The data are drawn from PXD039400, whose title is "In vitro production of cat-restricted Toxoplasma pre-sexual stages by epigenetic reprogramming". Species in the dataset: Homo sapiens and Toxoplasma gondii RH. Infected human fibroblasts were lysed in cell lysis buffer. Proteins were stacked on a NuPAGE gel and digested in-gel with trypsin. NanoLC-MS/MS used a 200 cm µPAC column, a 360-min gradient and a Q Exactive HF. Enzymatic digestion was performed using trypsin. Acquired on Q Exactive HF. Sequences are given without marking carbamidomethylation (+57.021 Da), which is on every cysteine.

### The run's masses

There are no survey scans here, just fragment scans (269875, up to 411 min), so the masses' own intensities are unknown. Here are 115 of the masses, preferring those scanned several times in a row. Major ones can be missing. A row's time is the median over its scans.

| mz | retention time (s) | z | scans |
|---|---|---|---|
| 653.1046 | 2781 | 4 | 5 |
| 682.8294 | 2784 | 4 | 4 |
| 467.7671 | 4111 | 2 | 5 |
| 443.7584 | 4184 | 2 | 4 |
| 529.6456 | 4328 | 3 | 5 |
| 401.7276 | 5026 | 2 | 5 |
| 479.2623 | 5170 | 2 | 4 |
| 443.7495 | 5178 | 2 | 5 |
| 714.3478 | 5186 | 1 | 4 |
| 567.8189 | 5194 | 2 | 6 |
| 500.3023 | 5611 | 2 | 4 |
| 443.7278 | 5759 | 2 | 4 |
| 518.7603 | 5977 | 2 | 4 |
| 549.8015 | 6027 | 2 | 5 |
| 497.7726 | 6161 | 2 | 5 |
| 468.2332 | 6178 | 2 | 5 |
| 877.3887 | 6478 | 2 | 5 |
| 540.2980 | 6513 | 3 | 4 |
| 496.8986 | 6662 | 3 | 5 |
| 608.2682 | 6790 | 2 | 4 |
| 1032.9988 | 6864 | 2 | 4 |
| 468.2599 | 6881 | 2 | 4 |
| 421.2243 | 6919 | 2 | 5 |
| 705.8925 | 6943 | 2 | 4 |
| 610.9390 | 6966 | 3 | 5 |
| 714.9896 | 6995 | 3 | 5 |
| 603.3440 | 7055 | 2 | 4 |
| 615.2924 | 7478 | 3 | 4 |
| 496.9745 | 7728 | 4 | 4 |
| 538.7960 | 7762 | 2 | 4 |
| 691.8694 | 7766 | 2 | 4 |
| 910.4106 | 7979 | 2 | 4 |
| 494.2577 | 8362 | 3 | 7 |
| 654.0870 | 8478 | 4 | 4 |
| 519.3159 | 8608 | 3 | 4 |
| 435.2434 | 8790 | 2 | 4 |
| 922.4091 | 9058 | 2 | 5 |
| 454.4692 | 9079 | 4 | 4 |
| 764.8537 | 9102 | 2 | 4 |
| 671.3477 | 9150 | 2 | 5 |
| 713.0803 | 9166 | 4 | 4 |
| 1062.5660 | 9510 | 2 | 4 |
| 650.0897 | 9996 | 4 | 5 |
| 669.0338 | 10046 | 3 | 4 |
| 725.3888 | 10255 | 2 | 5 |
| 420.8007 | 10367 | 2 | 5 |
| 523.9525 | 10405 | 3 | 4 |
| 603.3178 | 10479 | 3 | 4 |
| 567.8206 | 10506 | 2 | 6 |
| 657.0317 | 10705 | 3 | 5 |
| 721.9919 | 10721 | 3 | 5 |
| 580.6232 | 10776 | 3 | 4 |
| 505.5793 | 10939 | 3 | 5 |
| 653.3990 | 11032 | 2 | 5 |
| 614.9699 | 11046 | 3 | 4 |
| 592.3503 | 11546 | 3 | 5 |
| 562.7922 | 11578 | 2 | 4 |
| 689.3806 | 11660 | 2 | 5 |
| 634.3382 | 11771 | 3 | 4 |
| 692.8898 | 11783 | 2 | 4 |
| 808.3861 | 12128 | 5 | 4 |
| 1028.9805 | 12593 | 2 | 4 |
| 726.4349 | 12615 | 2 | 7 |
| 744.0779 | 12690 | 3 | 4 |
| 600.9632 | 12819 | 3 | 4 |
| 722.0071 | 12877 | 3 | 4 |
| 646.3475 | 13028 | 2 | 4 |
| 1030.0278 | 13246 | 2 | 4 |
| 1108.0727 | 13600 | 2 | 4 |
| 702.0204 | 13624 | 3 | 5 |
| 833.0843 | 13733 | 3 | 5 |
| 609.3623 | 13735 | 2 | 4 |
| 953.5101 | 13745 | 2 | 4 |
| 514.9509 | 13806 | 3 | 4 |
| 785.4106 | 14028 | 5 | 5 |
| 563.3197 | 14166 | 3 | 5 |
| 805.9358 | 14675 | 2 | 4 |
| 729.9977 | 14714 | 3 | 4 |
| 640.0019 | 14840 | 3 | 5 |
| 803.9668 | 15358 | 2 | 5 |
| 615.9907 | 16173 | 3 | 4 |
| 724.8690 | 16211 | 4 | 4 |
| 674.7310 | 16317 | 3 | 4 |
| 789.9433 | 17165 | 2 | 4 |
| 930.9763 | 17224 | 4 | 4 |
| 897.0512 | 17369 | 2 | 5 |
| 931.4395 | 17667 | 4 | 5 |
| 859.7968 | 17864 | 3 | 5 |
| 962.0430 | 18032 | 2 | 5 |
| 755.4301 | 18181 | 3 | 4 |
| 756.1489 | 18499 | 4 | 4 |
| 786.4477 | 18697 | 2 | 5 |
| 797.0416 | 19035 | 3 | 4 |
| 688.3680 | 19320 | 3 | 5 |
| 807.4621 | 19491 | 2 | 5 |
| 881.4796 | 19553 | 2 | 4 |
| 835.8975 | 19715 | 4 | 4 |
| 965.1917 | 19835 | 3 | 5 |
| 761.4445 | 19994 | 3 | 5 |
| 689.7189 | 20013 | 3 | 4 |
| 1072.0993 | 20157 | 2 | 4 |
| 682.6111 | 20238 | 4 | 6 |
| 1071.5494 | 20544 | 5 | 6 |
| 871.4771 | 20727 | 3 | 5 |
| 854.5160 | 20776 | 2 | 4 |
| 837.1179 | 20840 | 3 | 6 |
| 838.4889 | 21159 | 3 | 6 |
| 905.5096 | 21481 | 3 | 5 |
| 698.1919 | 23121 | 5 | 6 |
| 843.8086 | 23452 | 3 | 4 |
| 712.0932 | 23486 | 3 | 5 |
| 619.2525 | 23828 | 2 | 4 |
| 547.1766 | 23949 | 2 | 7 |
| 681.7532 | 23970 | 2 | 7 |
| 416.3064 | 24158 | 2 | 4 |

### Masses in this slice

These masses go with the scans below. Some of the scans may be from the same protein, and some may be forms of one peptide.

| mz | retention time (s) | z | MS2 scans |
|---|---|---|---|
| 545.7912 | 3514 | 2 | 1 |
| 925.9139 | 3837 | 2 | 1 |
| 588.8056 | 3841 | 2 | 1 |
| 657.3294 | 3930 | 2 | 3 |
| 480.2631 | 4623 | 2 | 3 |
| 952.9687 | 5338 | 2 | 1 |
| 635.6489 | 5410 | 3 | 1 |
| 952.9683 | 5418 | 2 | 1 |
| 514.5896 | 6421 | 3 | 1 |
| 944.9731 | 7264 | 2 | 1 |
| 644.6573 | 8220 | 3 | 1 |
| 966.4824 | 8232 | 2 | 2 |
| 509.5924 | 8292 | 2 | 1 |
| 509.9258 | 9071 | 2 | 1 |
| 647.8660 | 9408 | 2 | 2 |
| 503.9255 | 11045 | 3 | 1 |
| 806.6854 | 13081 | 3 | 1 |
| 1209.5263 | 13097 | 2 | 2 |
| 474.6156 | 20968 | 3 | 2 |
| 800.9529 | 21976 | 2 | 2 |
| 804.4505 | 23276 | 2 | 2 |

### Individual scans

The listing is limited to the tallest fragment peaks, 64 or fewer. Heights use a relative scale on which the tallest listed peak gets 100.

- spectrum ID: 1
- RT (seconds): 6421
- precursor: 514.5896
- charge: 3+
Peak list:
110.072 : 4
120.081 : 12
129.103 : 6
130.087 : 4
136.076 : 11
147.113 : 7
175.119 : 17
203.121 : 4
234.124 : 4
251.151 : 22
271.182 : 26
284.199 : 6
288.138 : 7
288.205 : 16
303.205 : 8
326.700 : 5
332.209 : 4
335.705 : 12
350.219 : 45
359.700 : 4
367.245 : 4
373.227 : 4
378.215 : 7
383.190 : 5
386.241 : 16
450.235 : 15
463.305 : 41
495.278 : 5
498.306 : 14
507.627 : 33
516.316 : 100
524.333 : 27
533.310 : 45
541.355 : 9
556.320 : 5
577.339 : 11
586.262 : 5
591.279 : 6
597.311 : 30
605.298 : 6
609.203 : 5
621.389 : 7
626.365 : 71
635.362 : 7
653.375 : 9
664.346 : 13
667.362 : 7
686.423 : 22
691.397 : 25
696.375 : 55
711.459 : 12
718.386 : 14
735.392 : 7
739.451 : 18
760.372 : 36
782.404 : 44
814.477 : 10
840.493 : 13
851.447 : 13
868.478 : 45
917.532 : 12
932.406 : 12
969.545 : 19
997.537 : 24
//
Assignments: 147.113 [y1 +K], 303.205 [y3 +GV], 450.235 [y4 +M(+15.99)], 597.311 [y5 +F], 760.372 [y6 +Y], 251.151 [b2 +LH], 350.219 [b3 +V], 463.305 [b4 +L], 667.362 [b6 +M(+15.99)G], 129.103 [y1-H2O], 130.087 [y1-NH3], 386.241 [y4-CH4SO], 533.310 [y5-CH4SO], 696.375 [y6-CH4SO], 332.209 [b3-H2O], 718.386 [b7-CH4SO], 110.072 [H immonium], 120.081 [F immonium], 136.076 [Y immonium]
Best candidate: LHVLM(+15.99)GDYFM(+15.99)GVK
Confidence: firm

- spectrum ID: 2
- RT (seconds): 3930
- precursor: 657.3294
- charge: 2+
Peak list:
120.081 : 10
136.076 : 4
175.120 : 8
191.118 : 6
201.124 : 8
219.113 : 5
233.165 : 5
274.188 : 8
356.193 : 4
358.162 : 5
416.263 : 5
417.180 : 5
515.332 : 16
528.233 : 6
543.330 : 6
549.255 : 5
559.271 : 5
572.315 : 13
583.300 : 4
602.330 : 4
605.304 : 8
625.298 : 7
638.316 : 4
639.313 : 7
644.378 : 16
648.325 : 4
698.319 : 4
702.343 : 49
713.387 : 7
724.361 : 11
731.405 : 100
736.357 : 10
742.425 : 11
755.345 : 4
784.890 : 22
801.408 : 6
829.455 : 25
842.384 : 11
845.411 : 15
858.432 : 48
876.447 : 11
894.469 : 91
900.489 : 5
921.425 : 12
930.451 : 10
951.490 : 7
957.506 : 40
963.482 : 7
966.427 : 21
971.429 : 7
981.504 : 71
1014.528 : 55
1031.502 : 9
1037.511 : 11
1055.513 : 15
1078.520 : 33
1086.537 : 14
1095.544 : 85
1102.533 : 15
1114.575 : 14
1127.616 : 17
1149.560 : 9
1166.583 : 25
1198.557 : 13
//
Assignments: 175.120 [y1 +R], 416.263 [y3 +QL], 515.332 [y4 +V], 644.378 [y5 +E], 731.405 [y6 +S], 894.469 [y7 +Y], 981.504 [y8 +S], 1095.544 [y9 +N], 1166.583 [y10 +A], 219.113 [b2 +FA], 1078.520 [y9-NH3], 1149.560 [y10-NH3], 191.118 [a2], 648.325 [precursor-H2O^2], 120.081 [F immonium], 136.076 [Y immonium]
Best candidate: FANSYSEVQLR
Confidence: firm

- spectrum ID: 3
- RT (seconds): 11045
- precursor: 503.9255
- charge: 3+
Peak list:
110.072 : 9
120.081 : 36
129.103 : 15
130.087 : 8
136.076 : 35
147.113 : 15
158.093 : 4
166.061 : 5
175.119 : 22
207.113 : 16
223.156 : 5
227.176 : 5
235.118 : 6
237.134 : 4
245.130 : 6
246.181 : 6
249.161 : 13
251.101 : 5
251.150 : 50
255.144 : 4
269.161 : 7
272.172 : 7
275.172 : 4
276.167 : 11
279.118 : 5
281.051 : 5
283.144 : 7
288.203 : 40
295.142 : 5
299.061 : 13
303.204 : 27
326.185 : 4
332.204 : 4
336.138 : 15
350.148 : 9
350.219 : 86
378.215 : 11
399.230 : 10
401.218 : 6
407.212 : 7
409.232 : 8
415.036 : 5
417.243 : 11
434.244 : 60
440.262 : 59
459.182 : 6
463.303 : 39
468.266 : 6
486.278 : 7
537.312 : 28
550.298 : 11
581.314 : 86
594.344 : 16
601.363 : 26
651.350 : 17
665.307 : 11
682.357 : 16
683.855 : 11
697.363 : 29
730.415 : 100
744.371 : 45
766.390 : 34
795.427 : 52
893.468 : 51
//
Compared with scan 1, the neutral mass is about 31.99 Da lighter. Recurring here: scan 1's b2, b3, b4, y1 and y3.
Assignments: 147.113 [y1 +K], 246.181 [y2 +V], 303.204 [y3 +G], 434.244 [y4 +M], 581.314 [y5 +F], 744.371 [y6 +Y], 251.150 [b2 +LH], 350.219 [b3 +V], 463.303 [b4 +L], 594.344 [b5 +M], 326.185 [b6^2 +G], 766.390 [b7 +D], 129.103 [y1-H2O], 130.087 [y1-NH3], 332.204 [b3-H2O], 223.156 [a2], 237.134 [HV internal], 245.130 [LM internal], 279.118 [FM internal], 336.138 [FMG internal], 110.072 [H immonium], 120.081 [F immonium], 136.076 [Y immonium]
Best candidate: LHVLMGDYFMGVK
Confidence: firm

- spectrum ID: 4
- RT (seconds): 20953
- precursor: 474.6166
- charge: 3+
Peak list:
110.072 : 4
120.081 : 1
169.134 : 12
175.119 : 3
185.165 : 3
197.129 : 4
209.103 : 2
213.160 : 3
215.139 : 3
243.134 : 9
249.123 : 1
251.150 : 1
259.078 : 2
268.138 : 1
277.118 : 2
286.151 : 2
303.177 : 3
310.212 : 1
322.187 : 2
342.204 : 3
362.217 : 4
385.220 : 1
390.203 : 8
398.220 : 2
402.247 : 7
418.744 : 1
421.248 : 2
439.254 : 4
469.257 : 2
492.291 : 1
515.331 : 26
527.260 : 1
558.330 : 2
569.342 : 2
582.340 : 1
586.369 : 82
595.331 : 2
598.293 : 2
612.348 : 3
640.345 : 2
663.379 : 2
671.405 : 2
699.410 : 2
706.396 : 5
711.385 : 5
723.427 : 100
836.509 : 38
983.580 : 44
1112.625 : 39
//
Assignments: 175.119 [y1 +R], 303.177 [y2 +Q], 402.247 [y3 +V], 515.331 [y4 +L], 586.369 [y5 +A], 723.427 [y6 +H], 362.217 [y6^2], 836.509 [y7 +L], 983.580 [y8 +F], 492.291 [y8^2], 1112.625 [y9 +E], 197.129 [b2 +PV], 310.212 [b3 +L], 439.254 [b4 +E], 699.410 [b6 +FL], 418.744 [b7^2 +H], 286.151 [y2-NH3], 385.220 [y3-NH3], 569.342 [y5-NH3], 706.396 [y6-NH3], 421.248 [b4-H2O], 169.134 [a2], 185.165 [VL-CO internal], 209.103 [HA internal], 213.160 [VL internal], 215.139 [LE-CO internal], 243.134 [LE internal], 249.123 [EF-CO internal], 251.150 [LH internal], 277.118 [EF internal], 322.187 [LHA internal], 342.204 [VLE internal], 390.203 [LEF internal], 398.220 [FLH internal], 469.257 [FLHA internal], 527.260 [EFLH internal], 110.072 [H immonium], 120.081 [F immonium]
Best candidate: PVLEFLHALVQR
Confidence: firm

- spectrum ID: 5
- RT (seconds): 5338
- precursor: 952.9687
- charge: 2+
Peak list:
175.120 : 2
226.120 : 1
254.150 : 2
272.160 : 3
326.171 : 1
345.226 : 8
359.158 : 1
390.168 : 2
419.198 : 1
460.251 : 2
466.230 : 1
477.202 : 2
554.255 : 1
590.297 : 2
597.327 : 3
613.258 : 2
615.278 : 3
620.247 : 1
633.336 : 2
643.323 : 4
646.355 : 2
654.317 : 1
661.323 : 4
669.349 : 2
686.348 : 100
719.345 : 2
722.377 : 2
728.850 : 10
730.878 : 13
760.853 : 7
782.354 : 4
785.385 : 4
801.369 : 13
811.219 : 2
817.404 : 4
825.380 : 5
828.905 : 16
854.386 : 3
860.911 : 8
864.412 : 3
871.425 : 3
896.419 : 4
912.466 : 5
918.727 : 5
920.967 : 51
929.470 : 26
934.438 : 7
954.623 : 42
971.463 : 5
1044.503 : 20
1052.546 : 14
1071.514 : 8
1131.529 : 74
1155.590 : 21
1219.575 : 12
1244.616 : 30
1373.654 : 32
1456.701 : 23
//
Assignments: 175.120 [y1 +R], 345.226 [y3 +AV], 460.251 [y4 +D], 686.348 [y6 +PE], 801.369 [y7 +D], 929.470 [y8 +K], 1044.503 [y9 +D], 1131.529 [y10 +S], 1244.616 [y11 +L], 1373.654 [y12 +E], 760.853 [y13^2 +M(+15.99)], 860.911 [y15^2 +SL], 896.419 [y16^2 +A], 272.160 [b3 +LAS], 661.323 [b6 +LM(+15.99)E], 1219.575 [b11], 1456.701 [y13-CH4SO], 728.850 [y13-CH4SO^2], 828.905 [y15-CH4SO^2], 254.150 [b3-H2O], 597.327 [b6-CH4SO], 912.466 [b9-CH4SO], 1155.590 [b11-CH4SO], 920.967 [precursor-CH4SO^2], 359.158 [DKD internal], 390.168 [LM(+15.99)E internal], 419.198 [ASLM(+15.99) internal], 477.202 [SLM(+15.99)E internal]
Best candidate: LASLM(+15.99)ELSDKDPEDAVR
Confidence: firm

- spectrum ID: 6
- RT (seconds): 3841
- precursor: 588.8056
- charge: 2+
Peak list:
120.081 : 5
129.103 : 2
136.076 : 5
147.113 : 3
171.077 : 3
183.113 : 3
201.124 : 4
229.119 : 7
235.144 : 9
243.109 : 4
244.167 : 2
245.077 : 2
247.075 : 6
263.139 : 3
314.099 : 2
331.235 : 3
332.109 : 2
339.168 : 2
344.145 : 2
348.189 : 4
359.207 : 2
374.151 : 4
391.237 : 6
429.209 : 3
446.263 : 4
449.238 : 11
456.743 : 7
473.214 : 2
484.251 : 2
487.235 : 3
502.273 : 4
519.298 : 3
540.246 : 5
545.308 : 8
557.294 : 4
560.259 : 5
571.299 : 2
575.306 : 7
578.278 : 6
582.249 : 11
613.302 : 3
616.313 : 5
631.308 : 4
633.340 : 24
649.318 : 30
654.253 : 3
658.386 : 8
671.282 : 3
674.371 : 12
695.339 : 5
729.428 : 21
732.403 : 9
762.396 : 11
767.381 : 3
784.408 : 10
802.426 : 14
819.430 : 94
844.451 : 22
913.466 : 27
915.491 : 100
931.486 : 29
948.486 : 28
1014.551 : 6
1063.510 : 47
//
Assignments: 147.113 [y1 +K], 391.237 [y3 +MI], 519.298 [y4 +Q], 633.340 [y5 +N], 732.403 [y6 +V], 948.486 [y8 +ES], 1063.510 [y9 +D], 229.119 [b2 +LD], 129.103 [y1-H2O], 502.273 [y4-NH3], 616.313 [y5-NH3], 201.124 [a2], 314.099 [DES-H2O internal], 332.109 [DES internal], 374.151 [NQM internal], 429.209 [SVNQ internal], 487.235 [NQMI internal]
Best candidate: LDESVNQMIK
Confidence: good
Looks chimeric with: YVADALSVSPR, 2+, precursor 589.32. Ions: 263.139 [b2], 359.207 [y3], 545.308 [y5], 658.386 [y6], 729.428 [y7], 819.430 [b8], 844.451 [y8], 915.491 [y9]

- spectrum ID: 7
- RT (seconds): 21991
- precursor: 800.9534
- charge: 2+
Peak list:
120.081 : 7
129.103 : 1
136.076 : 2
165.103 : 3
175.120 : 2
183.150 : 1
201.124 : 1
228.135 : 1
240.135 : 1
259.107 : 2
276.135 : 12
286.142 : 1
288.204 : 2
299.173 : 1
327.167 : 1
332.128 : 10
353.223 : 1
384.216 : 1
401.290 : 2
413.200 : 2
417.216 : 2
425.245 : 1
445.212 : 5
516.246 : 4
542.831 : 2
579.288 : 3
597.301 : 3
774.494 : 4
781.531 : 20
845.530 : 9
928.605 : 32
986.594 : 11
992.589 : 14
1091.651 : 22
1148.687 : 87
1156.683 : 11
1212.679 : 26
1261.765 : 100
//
Assignments: 175.120 [y1 +R], 288.204 [y2 +L], 401.290 [y3 +L], 774.494 [y6 +M(+15.99)IL], 845.530 [y7 +A], 1212.679 [y10 +GYF], 276.135 [b2 +FQ], 781.531 [y7-CH4SO], 928.605 [y8-CH4SO], 1148.687 [y10-CH4SO], 1261.765 [y11-CH4SO], 259.107 [b2-NH3], 299.173 [QLG internal], 120.081 [F immonium], 136.076 [Y immonium]
Best candidate: FQLGYFAM(+15.99)ILLLR
Confidence: firm

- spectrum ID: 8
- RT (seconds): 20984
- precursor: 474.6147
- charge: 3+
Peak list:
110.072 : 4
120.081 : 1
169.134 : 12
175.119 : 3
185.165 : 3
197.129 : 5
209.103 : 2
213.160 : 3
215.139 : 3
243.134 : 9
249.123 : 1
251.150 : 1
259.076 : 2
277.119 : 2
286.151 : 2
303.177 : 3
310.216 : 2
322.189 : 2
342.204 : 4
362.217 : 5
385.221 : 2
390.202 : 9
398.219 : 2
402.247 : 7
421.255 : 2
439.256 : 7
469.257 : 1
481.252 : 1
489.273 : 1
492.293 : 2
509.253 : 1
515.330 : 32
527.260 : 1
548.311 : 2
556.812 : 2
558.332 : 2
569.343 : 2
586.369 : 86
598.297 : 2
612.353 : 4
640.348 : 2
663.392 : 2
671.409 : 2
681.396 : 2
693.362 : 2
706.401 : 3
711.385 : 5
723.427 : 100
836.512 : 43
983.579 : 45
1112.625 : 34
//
Same precursor as scan 4. The peaks in common include scan 4's y4, y5, y6, y6^2, y7, y8, y8^2 and y9.
Assignments: 175.119 [y1 +R], 303.177 [y2 +Q], 402.247 [y3 +V], 515.330 [y4 +L], 586.369 [y5 +A], 723.427 [y6 +H], 362.217 [y6^2], 836.512 [y7 +L], 983.579 [y8 +F], 492.293 [y8^2], 1112.625 [y9 +E], 556.812 [y9^2], 197.129 [b2 +PV], 310.216 [b3 +L], 439.256 [b4 +E], 286.151 [y2-NH3], 385.221 [y3-NH3], 569.343 [y5-NH3], 706.401 [y6-NH3], 681.396 [b6-H2O], 169.134 [a2], 185.165 [VL-CO internal], 209.103 [HA internal], 213.160 [VL internal], 215.139 [LE-CO internal], 243.134 [LE internal], 249.123 [EF-CO internal], 251.150 [LH internal], 277.119 [EF internal], 322.189 [LHA internal], 342.204 [VLE internal], 390.202 [LEF internal], 398.219 [FLH internal], 421.255 [HALV internal], 469.257 [FLHA internal], 489.273 [VLEF internal], 527.260 [EFLH internal], 110.072 [H immonium], 120.081 [F immonium]
Best candidate: PVLEFLHALVQR
Confidence: firm

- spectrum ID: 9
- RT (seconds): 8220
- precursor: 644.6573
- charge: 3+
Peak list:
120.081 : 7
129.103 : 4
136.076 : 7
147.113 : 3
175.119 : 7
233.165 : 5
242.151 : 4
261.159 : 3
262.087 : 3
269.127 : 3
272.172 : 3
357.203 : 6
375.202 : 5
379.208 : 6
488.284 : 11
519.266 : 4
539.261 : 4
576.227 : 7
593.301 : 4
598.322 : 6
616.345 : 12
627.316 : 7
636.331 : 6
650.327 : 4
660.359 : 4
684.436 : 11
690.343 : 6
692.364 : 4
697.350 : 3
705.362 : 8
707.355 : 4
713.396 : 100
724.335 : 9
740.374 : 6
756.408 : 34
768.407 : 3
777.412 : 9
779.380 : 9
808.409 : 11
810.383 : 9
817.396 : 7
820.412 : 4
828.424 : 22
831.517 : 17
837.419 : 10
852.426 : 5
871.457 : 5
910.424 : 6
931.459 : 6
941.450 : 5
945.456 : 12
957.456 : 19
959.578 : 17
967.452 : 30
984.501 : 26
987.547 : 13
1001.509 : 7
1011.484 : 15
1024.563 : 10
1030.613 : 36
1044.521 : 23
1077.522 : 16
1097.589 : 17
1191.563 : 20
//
Assignments: 175.119 [y1 +R], 488.284 [y4 +ALE], 616.345 [y5 +Q], 713.396 [y6 +P], 357.203 [y6^2], 957.456 [y8 +ED], 1191.563 [y10 +SF], 779.380 [y14^2], 261.159 [b2 +FI], 375.202 [b3 +N], 828.424 [b8], 598.322 [y5-H2O], 627.316 [b6-NH3], 233.165 [a2], 576.227 [PSFED internal], 120.081 [F immonium]
Best candidate: FINPATPSFEDPQALER
Confidence: firm

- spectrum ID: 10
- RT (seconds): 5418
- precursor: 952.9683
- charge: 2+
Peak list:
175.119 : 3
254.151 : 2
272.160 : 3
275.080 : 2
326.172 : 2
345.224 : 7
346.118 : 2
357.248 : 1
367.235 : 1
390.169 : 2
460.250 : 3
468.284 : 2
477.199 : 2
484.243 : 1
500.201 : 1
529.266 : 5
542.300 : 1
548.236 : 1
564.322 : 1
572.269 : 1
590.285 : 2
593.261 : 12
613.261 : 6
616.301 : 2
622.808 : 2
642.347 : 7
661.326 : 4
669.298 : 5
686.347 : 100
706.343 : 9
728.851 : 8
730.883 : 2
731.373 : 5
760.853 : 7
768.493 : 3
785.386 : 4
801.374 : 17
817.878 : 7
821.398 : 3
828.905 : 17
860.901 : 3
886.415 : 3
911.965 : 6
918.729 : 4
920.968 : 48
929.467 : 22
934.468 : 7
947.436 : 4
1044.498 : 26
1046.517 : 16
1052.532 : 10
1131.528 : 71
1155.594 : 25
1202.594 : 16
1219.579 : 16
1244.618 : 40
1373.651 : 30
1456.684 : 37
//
The same precursor as scan 5. Recurring here: scan 5's y7, y8, y9, y10, y11, y12, y13^2 and y15^2.
Assignments: 175.119 [y1 +R], 345.224 [y3 +AV], 460.250 [y4 +D], 686.347 [y6 +PE], 801.374 [y7 +D], 929.467 [y8 +K], 1044.498 [y9 +D], 1131.528 [y10 +S], 1244.618 [y11 +L], 622.808 [y11^2], 1373.651 [y12 +E], 760.853 [y13^2 +M(+15.99)], 860.901 [y15^2 +SL], 272.160 [b3 +LAS], 661.326 [b6 +LM(+15.99)E], 1219.579 [b11], 572.269 [y5-NH3], 1456.684 [y13-CH4SO], 728.851 [y13-CH4SO^2], 828.905 [y15-CH4SO^2], 254.151 [b3-H2O], 367.235 [b4-H2O], 468.284 [b5-CH4SO], 1155.594 [b11-CH4SO], 920.968 [precursor-CH4SO^2], 390.169 [LM(+15.99)E internal], 477.199 [SLM(+15.99)E internal]
Best candidate: LASLM(+15.99)ELSDKDPEDAVR
Confidence: firm

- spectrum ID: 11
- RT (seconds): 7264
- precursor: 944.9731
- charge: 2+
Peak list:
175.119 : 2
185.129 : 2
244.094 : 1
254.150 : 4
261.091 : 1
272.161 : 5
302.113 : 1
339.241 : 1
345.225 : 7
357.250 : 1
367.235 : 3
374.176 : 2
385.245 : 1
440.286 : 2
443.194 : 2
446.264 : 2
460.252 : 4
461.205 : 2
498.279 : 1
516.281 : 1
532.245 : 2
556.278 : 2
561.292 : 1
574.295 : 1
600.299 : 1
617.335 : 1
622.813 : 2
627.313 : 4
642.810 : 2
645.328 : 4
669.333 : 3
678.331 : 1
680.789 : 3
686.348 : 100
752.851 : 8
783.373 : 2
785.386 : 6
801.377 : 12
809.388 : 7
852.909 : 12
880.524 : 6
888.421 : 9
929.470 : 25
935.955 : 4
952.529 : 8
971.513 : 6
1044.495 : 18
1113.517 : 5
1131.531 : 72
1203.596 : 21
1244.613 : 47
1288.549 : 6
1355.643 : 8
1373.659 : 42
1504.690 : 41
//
Relative to scan 10, this peptide measures about 15.99 Da lighter. The peaks in common include that scan's y6, y7, y8, y9, y10, y11, y11^2 and y12. Shifted by that mass, divided by the ion's charge: that scan's b6 to 645.328, b11 to 1203.596, y13^2 to 752.851, y15^2 to 852.909.
Assignments: 175.119 [y1 +R], 345.225 [y3 +AV], 460.252 [y4 +D], 686.348 [y6 +PE], 801.377 [y7 +D], 929.470 [y8 +K], 1044.495 [y9 +D], 1131.531 [y10 +S], 1244.613 [y11 +L], 622.813 [y11^2], 1373.659 [y12 +E], 1504.690 [y13 +M], 752.851 [y13^2], 809.388 [y14^2 +L], 852.909 [y15^2 +S], 888.421 [y16^2 +A], 185.129 [b2 +LA], 272.161 [b3 +S], 385.245 [b4 +L], 516.281 [b5 +M], 645.328 [b6 +E], 1203.596 [b11], 1113.517 [y10-H2O], 1355.643 [y12-H2O], 678.331 [y12-H2O^2], 254.150 [b3-H2O], 367.235 [b4-H2O], 498.279 [b5-H2O], 627.313 [b6-H2O], 357.250 [a4], 617.335 [a6], 261.091 [ME internal], 374.176 [LME internal], 461.205 [SLME internal]
Best candidate: LASLMELSDKDPEDAVR
Confidence: firm

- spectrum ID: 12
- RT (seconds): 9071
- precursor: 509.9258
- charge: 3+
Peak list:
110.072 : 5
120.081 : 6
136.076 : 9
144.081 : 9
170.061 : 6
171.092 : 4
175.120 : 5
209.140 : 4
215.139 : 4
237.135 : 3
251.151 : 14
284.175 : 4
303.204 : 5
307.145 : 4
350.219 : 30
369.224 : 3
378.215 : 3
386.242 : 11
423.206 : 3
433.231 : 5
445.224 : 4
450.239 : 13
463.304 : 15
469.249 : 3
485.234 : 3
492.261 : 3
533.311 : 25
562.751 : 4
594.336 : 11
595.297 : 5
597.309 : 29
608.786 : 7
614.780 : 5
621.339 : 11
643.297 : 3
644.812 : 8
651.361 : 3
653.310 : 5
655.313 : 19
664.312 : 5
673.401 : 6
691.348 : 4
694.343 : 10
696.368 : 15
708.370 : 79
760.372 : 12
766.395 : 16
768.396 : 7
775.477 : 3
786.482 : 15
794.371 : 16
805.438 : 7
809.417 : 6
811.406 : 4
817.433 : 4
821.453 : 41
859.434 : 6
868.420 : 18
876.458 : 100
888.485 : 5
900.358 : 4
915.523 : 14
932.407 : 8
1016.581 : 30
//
Assignments: 303.204 [y3 +GVK], 450.239 [y4 +M(+15.99)], 597.309 [y5 +F], 760.372 [y6 +Y], 251.151 [b2 +LH], 350.219 [b3 +V], 463.304 [b4 +L], 651.361 [b6 +MG], 766.395 [b7 +D], 386.242 [y4-CH4SO], 533.311 [y5-CH4SO], 811.406 [y7-CH4SO], 868.420 [y8-CH4SO], 110.072 [H immonium], 120.081 [F immonium], 136.076 [Y immonium]
Best candidate: LHVLMGDYFM(+15.99)GVK at M+2
Confidence: firm

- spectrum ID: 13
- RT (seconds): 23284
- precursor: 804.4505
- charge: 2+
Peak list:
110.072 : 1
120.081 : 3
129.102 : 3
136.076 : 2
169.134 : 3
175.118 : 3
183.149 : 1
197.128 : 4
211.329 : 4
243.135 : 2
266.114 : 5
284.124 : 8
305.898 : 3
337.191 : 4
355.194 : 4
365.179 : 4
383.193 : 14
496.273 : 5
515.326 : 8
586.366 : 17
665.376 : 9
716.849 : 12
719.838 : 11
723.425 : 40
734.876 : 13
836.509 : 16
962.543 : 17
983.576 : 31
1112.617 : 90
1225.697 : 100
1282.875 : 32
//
Against scan 4, the neutral mass is about 186.06 Da heavier. The peaks in common include that scan's y1, y4, y5, y6, y7, y8 and y9. Shifted by that mass: scan 4's b2 to 383.193 (b4 here), b3 to 496.273 (b5 here).
Assignments: 175.118 [y1 +R], 515.326 [y4 +LVQ], 586.366 [y5 +A], 723.425 [y6 +H], 836.509 [y7 +L], 983.576 [y8 +F], 1112.617 [y9 +E], 1225.697 [y10 +L], 284.124 [b3 +(+27.99)-ASP], 383.193 [b4 +V], 496.273 [b5 +L], 266.114 [b3-H2O], 365.179 [b4-H2O], 355.194 [a4], 169.134 [PV-CO internal], 197.128 [PV internal], 243.135 [LE internal], 110.072 [H immonium], 120.081 [F immonium]
Best candidate: (+27.99)-ASPVLEFLHALVQR
Confidence: tentative
Alternatives: AS(+27.99)PVLEFLHALVQR [speculative]

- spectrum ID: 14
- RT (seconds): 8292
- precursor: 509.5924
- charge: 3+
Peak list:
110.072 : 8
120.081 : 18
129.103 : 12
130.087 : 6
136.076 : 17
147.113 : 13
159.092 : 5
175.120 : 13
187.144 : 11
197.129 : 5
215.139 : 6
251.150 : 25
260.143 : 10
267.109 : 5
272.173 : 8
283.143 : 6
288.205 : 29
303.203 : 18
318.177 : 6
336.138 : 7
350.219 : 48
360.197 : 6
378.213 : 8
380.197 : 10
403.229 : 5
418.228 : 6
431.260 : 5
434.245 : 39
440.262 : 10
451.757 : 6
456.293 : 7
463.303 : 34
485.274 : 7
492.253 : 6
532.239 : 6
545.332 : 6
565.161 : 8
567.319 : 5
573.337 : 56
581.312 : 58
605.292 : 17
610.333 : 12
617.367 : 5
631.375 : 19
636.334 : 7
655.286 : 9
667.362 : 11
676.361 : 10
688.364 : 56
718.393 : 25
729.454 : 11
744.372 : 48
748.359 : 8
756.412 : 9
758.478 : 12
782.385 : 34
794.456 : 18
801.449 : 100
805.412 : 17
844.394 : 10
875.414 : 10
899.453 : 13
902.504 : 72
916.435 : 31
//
Assignments: 147.113 [y1 +K], 303.203 [y3 +GV], 434.245 [y4 +M], 581.312 [y5 +F], 744.372 [y6 +Y], 916.435 [y8 +GD], 532.239 [y9^2 +M(+15.99)], 251.150 [b2 +LH], 350.219 [b3 +V], 463.303 [b4 +L], 610.333 [b5 +M(+15.99)], 667.362 [b6 +G], 782.385 [b7 +D], 129.103 [y1-H2O], 130.087 [y1-NH3], 718.393 [b7-CH4SO], 336.138 [FMG internal], 360.197 [VLM(+15.99) internal], 110.072 [H immonium], 120.081 [F immonium], 136.076 [Y immonium]
Best candidate: LHVLM(+15.99)GDYFMGVK at M+1
Confidence: firm

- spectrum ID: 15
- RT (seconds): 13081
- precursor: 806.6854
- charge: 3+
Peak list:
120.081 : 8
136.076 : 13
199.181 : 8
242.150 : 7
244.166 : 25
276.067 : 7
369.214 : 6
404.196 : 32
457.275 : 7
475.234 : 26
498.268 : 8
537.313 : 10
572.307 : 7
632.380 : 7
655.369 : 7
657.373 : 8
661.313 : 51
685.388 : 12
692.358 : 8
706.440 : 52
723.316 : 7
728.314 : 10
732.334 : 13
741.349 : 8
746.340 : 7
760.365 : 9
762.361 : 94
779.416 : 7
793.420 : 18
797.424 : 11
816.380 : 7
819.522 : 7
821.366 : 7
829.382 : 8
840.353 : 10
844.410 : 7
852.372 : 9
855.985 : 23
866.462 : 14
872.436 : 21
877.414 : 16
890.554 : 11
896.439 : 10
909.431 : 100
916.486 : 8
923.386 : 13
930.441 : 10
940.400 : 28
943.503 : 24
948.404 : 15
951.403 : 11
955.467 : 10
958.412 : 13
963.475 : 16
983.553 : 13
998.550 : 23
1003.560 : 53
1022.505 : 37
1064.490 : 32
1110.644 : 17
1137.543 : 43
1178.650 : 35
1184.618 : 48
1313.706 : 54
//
Assignments: 244.166 [y2 +PK], 404.196 [y3 +C], 475.234 [y4 +A], 661.313 [y5 +W], 762.361 [y6 +T], 909.431 [y7 +F], 1022.505 [y8 +L], 1137.543 [y9 +D], 242.150 [b2 +LQ], 958.412 [b8], 951.403 [y15-H2O^2], 940.400 [b8-H2O], 276.067 [CD internal], 120.081 [F immonium], 136.076 [Y immonium]
Best candidate: LQQENDETYCDLFTWACPK
Confidence: firm

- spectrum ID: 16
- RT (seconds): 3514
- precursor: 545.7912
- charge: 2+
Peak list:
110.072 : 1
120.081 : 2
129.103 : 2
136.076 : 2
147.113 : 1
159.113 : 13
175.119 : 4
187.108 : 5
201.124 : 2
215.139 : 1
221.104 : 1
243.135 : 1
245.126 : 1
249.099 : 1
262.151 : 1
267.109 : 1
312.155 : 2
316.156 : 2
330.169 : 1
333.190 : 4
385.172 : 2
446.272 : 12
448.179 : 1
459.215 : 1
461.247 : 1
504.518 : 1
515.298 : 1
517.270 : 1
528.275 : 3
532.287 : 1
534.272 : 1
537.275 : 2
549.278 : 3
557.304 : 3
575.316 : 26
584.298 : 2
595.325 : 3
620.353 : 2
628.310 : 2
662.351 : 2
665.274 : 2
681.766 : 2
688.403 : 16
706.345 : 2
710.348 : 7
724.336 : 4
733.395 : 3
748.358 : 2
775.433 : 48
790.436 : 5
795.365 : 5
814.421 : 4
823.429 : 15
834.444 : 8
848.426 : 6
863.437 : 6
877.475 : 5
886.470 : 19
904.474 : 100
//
Assignments: 175.119 [y1 +R], 262.151 [y2 +S], 333.190 [y3 +A], 446.272 [y4 +L], 575.316 [y5 +E], 688.403 [y6 +I], 775.433 [y7 +S], 904.474 [y8 +E], 187.108 [b2 +SV], 316.156 [b3 +E], 245.126 [y2-NH3], 557.304 [y5-H2O], 886.470 [y8-H2O], 385.172 [b4-H2O], 159.113 [a2], 537.275 [precursor-NH3^2], 201.124 [SI internal], 215.139 [IE-CO internal], 243.135 [IE internal], 312.155 [ESI-H2O internal], 330.169 [ESI internal]
Best candidate: SVESIELASR
Confidence: firm

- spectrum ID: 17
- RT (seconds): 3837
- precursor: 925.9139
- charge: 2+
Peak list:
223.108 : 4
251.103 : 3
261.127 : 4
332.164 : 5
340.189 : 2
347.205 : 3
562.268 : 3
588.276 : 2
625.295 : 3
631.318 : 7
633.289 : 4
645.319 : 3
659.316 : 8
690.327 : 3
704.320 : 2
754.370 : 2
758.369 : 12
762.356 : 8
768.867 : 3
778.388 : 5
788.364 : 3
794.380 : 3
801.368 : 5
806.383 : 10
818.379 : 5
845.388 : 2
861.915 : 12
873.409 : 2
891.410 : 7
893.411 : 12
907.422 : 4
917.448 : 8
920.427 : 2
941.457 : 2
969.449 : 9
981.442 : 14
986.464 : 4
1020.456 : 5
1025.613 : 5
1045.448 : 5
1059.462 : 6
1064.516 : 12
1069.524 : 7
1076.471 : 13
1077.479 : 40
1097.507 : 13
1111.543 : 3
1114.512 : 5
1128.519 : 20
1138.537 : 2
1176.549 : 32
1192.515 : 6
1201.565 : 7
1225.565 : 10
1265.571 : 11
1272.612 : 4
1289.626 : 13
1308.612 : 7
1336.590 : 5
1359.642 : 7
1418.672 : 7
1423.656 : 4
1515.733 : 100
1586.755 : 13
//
Assignments: 1045.448 [y8], 1192.515 [y9 +F], 251.103 [b2 +SY], 659.316 [b6], 806.383 [b7 +F], 969.449 [b8 +Y], 1097.507 [b9 +Q], 1225.565 [b10 +Q], 562.268 [y5-CH4SO], 690.327 [y6-CH4SO], 818.379 [y7-CH4SO], 981.442 [y8-CH4SO], 1128.519 [y9-CH4SO], 1265.571 [y10-CH4SO], 1308.612 [b11-CH4SO], 223.108 [a2], 631.318 [a6], 778.388 [a7], 941.457 [a8]
Best candidate: SYLSAHFYQQM(+15.99)AM(+15.99)NK
Confidence: good

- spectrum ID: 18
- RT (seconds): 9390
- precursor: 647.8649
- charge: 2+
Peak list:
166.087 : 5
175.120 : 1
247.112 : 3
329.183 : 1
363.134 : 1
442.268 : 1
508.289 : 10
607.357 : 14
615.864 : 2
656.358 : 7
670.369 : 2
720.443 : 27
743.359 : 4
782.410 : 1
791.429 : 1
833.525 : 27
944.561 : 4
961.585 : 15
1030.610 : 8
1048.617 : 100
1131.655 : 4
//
Assignments: 175.120 [y1 +R], 508.289 [y4 +FVS], 607.357 [y5 +V], 720.443 [y6 +L], 833.525 [y7 +L], 961.585 [y8 +Q], 1048.617 [y9 +S], 247.112 [b2 +VM(+15.99)], 944.561 [y8-NH3], 1030.610 [y9-H2O], 1131.655 [y10-CH4SO], 615.864 [precursor-CH4SO^2], 329.183 [SQL internal], 363.134 [M(+15.99)SQ internal], 442.268 [SQLL internal]
Best candidate: VM(+15.99)SQLLVFVSR
Confidence: firm

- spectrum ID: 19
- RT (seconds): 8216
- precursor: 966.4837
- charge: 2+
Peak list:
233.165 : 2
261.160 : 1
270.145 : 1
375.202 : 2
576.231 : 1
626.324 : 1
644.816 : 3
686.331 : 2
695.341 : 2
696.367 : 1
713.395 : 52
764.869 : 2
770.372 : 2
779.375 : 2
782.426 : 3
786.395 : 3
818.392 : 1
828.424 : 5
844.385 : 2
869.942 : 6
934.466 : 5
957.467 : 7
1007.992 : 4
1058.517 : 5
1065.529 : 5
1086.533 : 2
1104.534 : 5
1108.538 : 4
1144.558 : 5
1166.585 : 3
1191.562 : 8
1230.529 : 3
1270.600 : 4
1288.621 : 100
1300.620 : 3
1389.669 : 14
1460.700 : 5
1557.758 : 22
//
The same neutral mass as scan 9, at another charge and at about the same time. The peaks in common include that scan's b2, b3, b8, y6, y8, y10 and y14^2.
Assignments: 713.395 [y6], 957.467 [y8 +ED], 1191.562 [y10 +SF], 1288.621 [y11 +P], 644.816 [y11^2], 1389.669 [y12 +T], 695.341 [y12^2], 1460.700 [y13 +A], 1557.758 [y14 +P], 779.375 [y14^2], 261.160 [b2 +FI], 375.202 [b3 +N], 828.424 [b8], 1104.534 [b10 +FE], 696.367 [y6-NH3], 1270.600 [y11-H2O], 686.331 [y12-H2O^2], 770.372 [y14-H2O^2], 626.324 [b6-H2O], 1086.533 [b10-H2O], 233.165 [a2], 270.145 [PAT internal], 576.231 [PSFED internal]
Best candidate: FINPATPSFEDPQALER
Confidence: firm

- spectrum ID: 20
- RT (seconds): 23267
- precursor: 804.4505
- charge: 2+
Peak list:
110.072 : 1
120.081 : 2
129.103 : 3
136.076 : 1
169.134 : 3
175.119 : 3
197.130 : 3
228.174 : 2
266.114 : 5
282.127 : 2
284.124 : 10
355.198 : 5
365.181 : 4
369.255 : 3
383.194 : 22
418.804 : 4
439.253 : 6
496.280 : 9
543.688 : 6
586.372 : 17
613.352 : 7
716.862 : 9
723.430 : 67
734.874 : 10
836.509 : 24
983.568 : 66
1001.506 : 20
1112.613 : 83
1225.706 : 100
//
Assignments: 175.119 [y1 +R], 586.372 [y5], 723.430 [y6 +H], 836.509 [y7 +L], 983.568 [y8 +F], 1112.613 [y9 +E], 1225.706 [y10 +L], 613.352 [y10^2], 284.124 [b3 +(+27.99)-ASP], 383.194 [b4 +V], 496.280 [b5 +L], 266.114 [b3-H2O], 365.181 [b4-H2O], 355.198 [a4], 169.134 [PV-CO internal], 197.130 [PV internal], 439.253 [PVLE internal], 110.072 [H immonium], 120.081 [F immonium]
Best candidate: (+27.99)-ASPVLEFLHALVQR
Confidence: tentative
Alternatives: AS(+27.99)PVLEFLHALVQR [tentative]

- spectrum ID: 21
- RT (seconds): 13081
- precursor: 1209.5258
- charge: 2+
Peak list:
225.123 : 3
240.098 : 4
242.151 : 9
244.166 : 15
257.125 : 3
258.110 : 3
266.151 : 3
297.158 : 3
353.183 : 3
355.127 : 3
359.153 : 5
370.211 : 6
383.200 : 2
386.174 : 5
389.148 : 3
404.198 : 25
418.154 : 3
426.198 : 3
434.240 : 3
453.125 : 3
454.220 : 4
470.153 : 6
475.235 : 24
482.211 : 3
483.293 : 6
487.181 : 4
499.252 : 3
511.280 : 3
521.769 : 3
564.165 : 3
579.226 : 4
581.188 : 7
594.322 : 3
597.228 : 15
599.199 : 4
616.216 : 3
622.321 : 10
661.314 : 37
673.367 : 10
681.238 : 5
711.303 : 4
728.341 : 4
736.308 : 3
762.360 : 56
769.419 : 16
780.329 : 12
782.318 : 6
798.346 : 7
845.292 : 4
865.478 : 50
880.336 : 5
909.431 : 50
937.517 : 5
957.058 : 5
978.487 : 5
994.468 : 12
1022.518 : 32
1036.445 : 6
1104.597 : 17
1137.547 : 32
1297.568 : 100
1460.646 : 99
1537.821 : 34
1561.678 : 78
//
Same neutral mass as scan 15, at another charge and at about the same time. Shared peaks include scan 15's y2, y3, y4, y5, y6, y7, y8 and y9.
Assignments: 244.166 [y2 +PK], 404.198 [y3 +C], 475.235 [y4 +A], 661.314 [y5 +W], 762.360 [y6 +T], 909.431 [y7 +F], 1022.518 [y8 +L], 1137.547 [y9 +D], 1297.568 [y10 +C], 1460.646 [y11 +Y], 1561.678 [y12 +T], 242.151 [b2 +LQ], 370.211 [b3 +Q], 499.252 [b4 +E], 225.123 [b2-NH3], 353.183 [b3-NH3], 711.303 [b6-NH3], 240.098 [QE-H2O internal], 257.125 [QQ internal], 258.110 [QE internal], 389.148 [CDL internal], 418.154 [WAC internal], 487.181 [QEND internal]
Best candidate: LQQENDETYCDLFTWACPK
Confidence: firm

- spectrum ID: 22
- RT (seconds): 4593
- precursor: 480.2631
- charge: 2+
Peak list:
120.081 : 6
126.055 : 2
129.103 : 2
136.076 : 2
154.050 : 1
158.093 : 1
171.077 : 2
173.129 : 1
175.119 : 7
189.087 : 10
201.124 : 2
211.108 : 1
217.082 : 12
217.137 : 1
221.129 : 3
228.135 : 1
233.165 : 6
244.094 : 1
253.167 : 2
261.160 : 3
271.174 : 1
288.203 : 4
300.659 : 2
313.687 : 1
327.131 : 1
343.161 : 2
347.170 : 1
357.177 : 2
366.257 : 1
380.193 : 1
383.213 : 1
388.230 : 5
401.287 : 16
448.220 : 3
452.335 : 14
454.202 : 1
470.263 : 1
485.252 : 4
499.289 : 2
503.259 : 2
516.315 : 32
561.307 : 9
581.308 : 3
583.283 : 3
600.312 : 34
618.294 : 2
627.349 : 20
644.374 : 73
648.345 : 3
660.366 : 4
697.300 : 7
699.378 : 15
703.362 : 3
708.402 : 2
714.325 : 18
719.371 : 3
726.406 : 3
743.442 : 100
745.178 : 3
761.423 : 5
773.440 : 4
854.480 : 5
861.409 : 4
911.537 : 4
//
Assignments: 175.119 [y1 +R], 288.203 [y2 +L], 401.287 [y3 +L], 516.315 [y4 +D], 644.374 [y5 +Q], 743.442 [y6 +V], 217.082 [b2 +SE], 158.093 [y1-NH3], 271.174 [y2-NH3], 499.289 [y4-NH3], 627.349 [y5-NH3], 313.687 [y5-H2O^2], 854.480 [y7-H2O], 189.087 [a2], 228.135 [VQ internal], 244.094 [QD internal], 343.161 [VQD internal], 357.177 [EVQ internal], 470.263 [QDLL internal]
Best candidate: SEVQDLLR
Confidence: firm

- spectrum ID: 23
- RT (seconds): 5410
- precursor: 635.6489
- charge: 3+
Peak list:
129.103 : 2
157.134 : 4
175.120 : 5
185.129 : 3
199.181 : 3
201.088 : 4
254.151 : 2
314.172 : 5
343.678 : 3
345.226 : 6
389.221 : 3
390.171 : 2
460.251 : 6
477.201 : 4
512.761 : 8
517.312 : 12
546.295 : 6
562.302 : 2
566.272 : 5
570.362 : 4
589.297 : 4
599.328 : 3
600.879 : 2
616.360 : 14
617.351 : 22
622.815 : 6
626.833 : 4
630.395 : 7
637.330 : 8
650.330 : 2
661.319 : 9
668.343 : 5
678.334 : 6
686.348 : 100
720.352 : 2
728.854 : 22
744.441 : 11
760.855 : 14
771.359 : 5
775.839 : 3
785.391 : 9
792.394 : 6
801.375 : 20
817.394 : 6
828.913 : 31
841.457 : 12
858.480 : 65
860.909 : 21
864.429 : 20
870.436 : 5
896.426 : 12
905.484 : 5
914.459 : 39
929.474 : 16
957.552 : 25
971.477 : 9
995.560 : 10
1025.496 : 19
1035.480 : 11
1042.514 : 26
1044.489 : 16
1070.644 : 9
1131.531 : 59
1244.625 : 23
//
Same neutral mass as scan 5, in a different charge state. Shared peaks include scan 5's y7, y8, y9, y10, y11, y13^2, y15^2 and y16^2.
Assignments: 175.120 [y1 +R], 345.226 [y3 +AV], 460.251 [y4 +D], 589.297 [y5 +E], 686.348 [y6 +P], 343.678 [y6^2], 801.375 [y7 +D], 929.474 [y8 +K], 1044.489 [y9 +D], 1131.531 [y10 +S], 566.272 [y10^2], 1244.625 [y11 +L], 622.815 [y11^2], 760.855 [y13^2 +M(+15.99)E], 817.394 [y14^2 +L], 860.909 [y15^2 +S], 896.426 [y16^2 +A], 185.129 [b2 +LA], 661.319 [b6], 668.343 [y6-H2O], 678.334 [y12-H2O^2], 728.854 [y13-CH4SO^2], 785.391 [y14-CH4SO^2], 828.913 [y15-CH4SO^2], 864.429 [y16-CH4SO^2], 254.151 [b3-H2O], 157.134 [a2], 390.171 [LM(+15.99)E internal], 477.201 [SLM(+15.99)E internal]
Best candidate: LASLM(+15.99)ELSDKDPEDAVR
Confidence: firm
Looks chimeric with: AELVNNLGTIAR, 2+, precursor 635.86. Ions: 201.088 [b2], 314.172 [b3], 517.312 [y5], 630.395 [y6], 744.441 [y7], 858.480 [y8], 957.552 [y9]

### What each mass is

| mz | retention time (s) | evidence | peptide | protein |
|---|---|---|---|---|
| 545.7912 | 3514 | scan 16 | SVESIELASR | Eukaryotic translation initiation factor 3 subunit L (B9PFX5) |
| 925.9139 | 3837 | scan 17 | SYLSAHFYQQM(+15.99)AM(+15.99)NK | Eukaryotic translation initiation factor 3 subunit L (B9PFX5) |
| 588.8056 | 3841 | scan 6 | LDESVNQMIK | Eukaryotic translation initiation factor 3 subunit L (B9PFX5) |
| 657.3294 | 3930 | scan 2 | FANSYSEVQLR | Eukaryotic translation initiation factor 3 subunit L (B9PFX5) |
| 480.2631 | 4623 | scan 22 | SEVQDLLR | Eukaryotic translation initiation factor 3 subunit L (B9PFX5) |
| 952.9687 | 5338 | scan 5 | LASLM(+15.99)ELSDKDPEDAVR | Eukaryotic translation initiation factor 3 subunit L (B9PFX5) |
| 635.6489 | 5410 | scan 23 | LASLM(+15.99)ELSDKDPEDAVR | Eukaryotic translation initiation factor 3 subunit L (B9PFX5) |
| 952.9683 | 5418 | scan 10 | LASLM(+15.99)ELSDKDPEDAVR | Eukaryotic translation initiation factor 3 subunit L (B9PFX5) |
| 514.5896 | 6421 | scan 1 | LHVLM(+15.99)GDYFM(+15.99)GVK | Eukaryotic translation initiation factor 3 subunit L (B9PFX5) |
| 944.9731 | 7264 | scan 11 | LASLMELSDKDPEDAVR | Eukaryotic translation initiation factor 3 subunit L (B9PFX5) |
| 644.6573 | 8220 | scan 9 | FINPATPSFEDPQALER | Eukaryotic translation initiation factor 3 subunit L (B9PFX5) |
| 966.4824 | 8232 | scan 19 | FINPATPSFEDPQALER | Eukaryotic translation initiation factor 3 subunit L (B9PFX5) |
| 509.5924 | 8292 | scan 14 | LHVLM(+15.99)GDYFMGVK at M+1 | Eukaryotic translation initiation factor 3 subunit L (B9PFX5) |
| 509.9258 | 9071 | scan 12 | LHVLMGDYFM(+15.99)GVK at M+2 | Eukaryotic translation initiation factor 3 subunit L (B9PFX5) |
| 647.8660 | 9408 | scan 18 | VM(+15.99)SQLLVFVSR | Eukaryotic translation initiation factor 3 subunit L (B9PFX5) |
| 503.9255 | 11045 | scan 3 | LHVLMGDYFMGVK | Eukaryotic translation initiation factor 3 subunit L (B9PFX5) |
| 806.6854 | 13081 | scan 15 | LQQENDETYCDLFTWACPK | Eukaryotic translation initiation factor 3 subunit L (B9PFX5) |
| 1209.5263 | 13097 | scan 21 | LQQENDETYCDLFTWACPK | Eukaryotic translation initiation factor 3 subunit L (B9PFX5) |
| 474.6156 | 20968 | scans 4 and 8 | PVLEFLHALVQR | Eukaryotic translation initiation factor 3 subunit L (B9PFX5) |
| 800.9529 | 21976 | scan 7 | FQLGYFAM(+15.99)ILLLR | Eukaryotic translation initiation factor 3 subunit L (B9PFX5) |
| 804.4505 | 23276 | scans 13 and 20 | (+27.99)-ASPVLEFLHALVQR (site uncertain) | Eukaryotic translation initiation factor 3 subunit L (B9PFX5) |

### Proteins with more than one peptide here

- Scans 1, 2, 3, 4, 5, 6, 7, 8, 9, 10, 11, 12, 13, 14, 15, 16, 17, 18, 19, 20, 21, 22 and 23: 13 peptides of Eukaryotic translation initiation factor 3 subunit L (BN1205_020700, B9PFX5, Toxoplasma gondii). These scans cover residues 244-265, 283-318, 351-361, 364-378, 398-407, 417-463 and 496-512 of its 639 residues.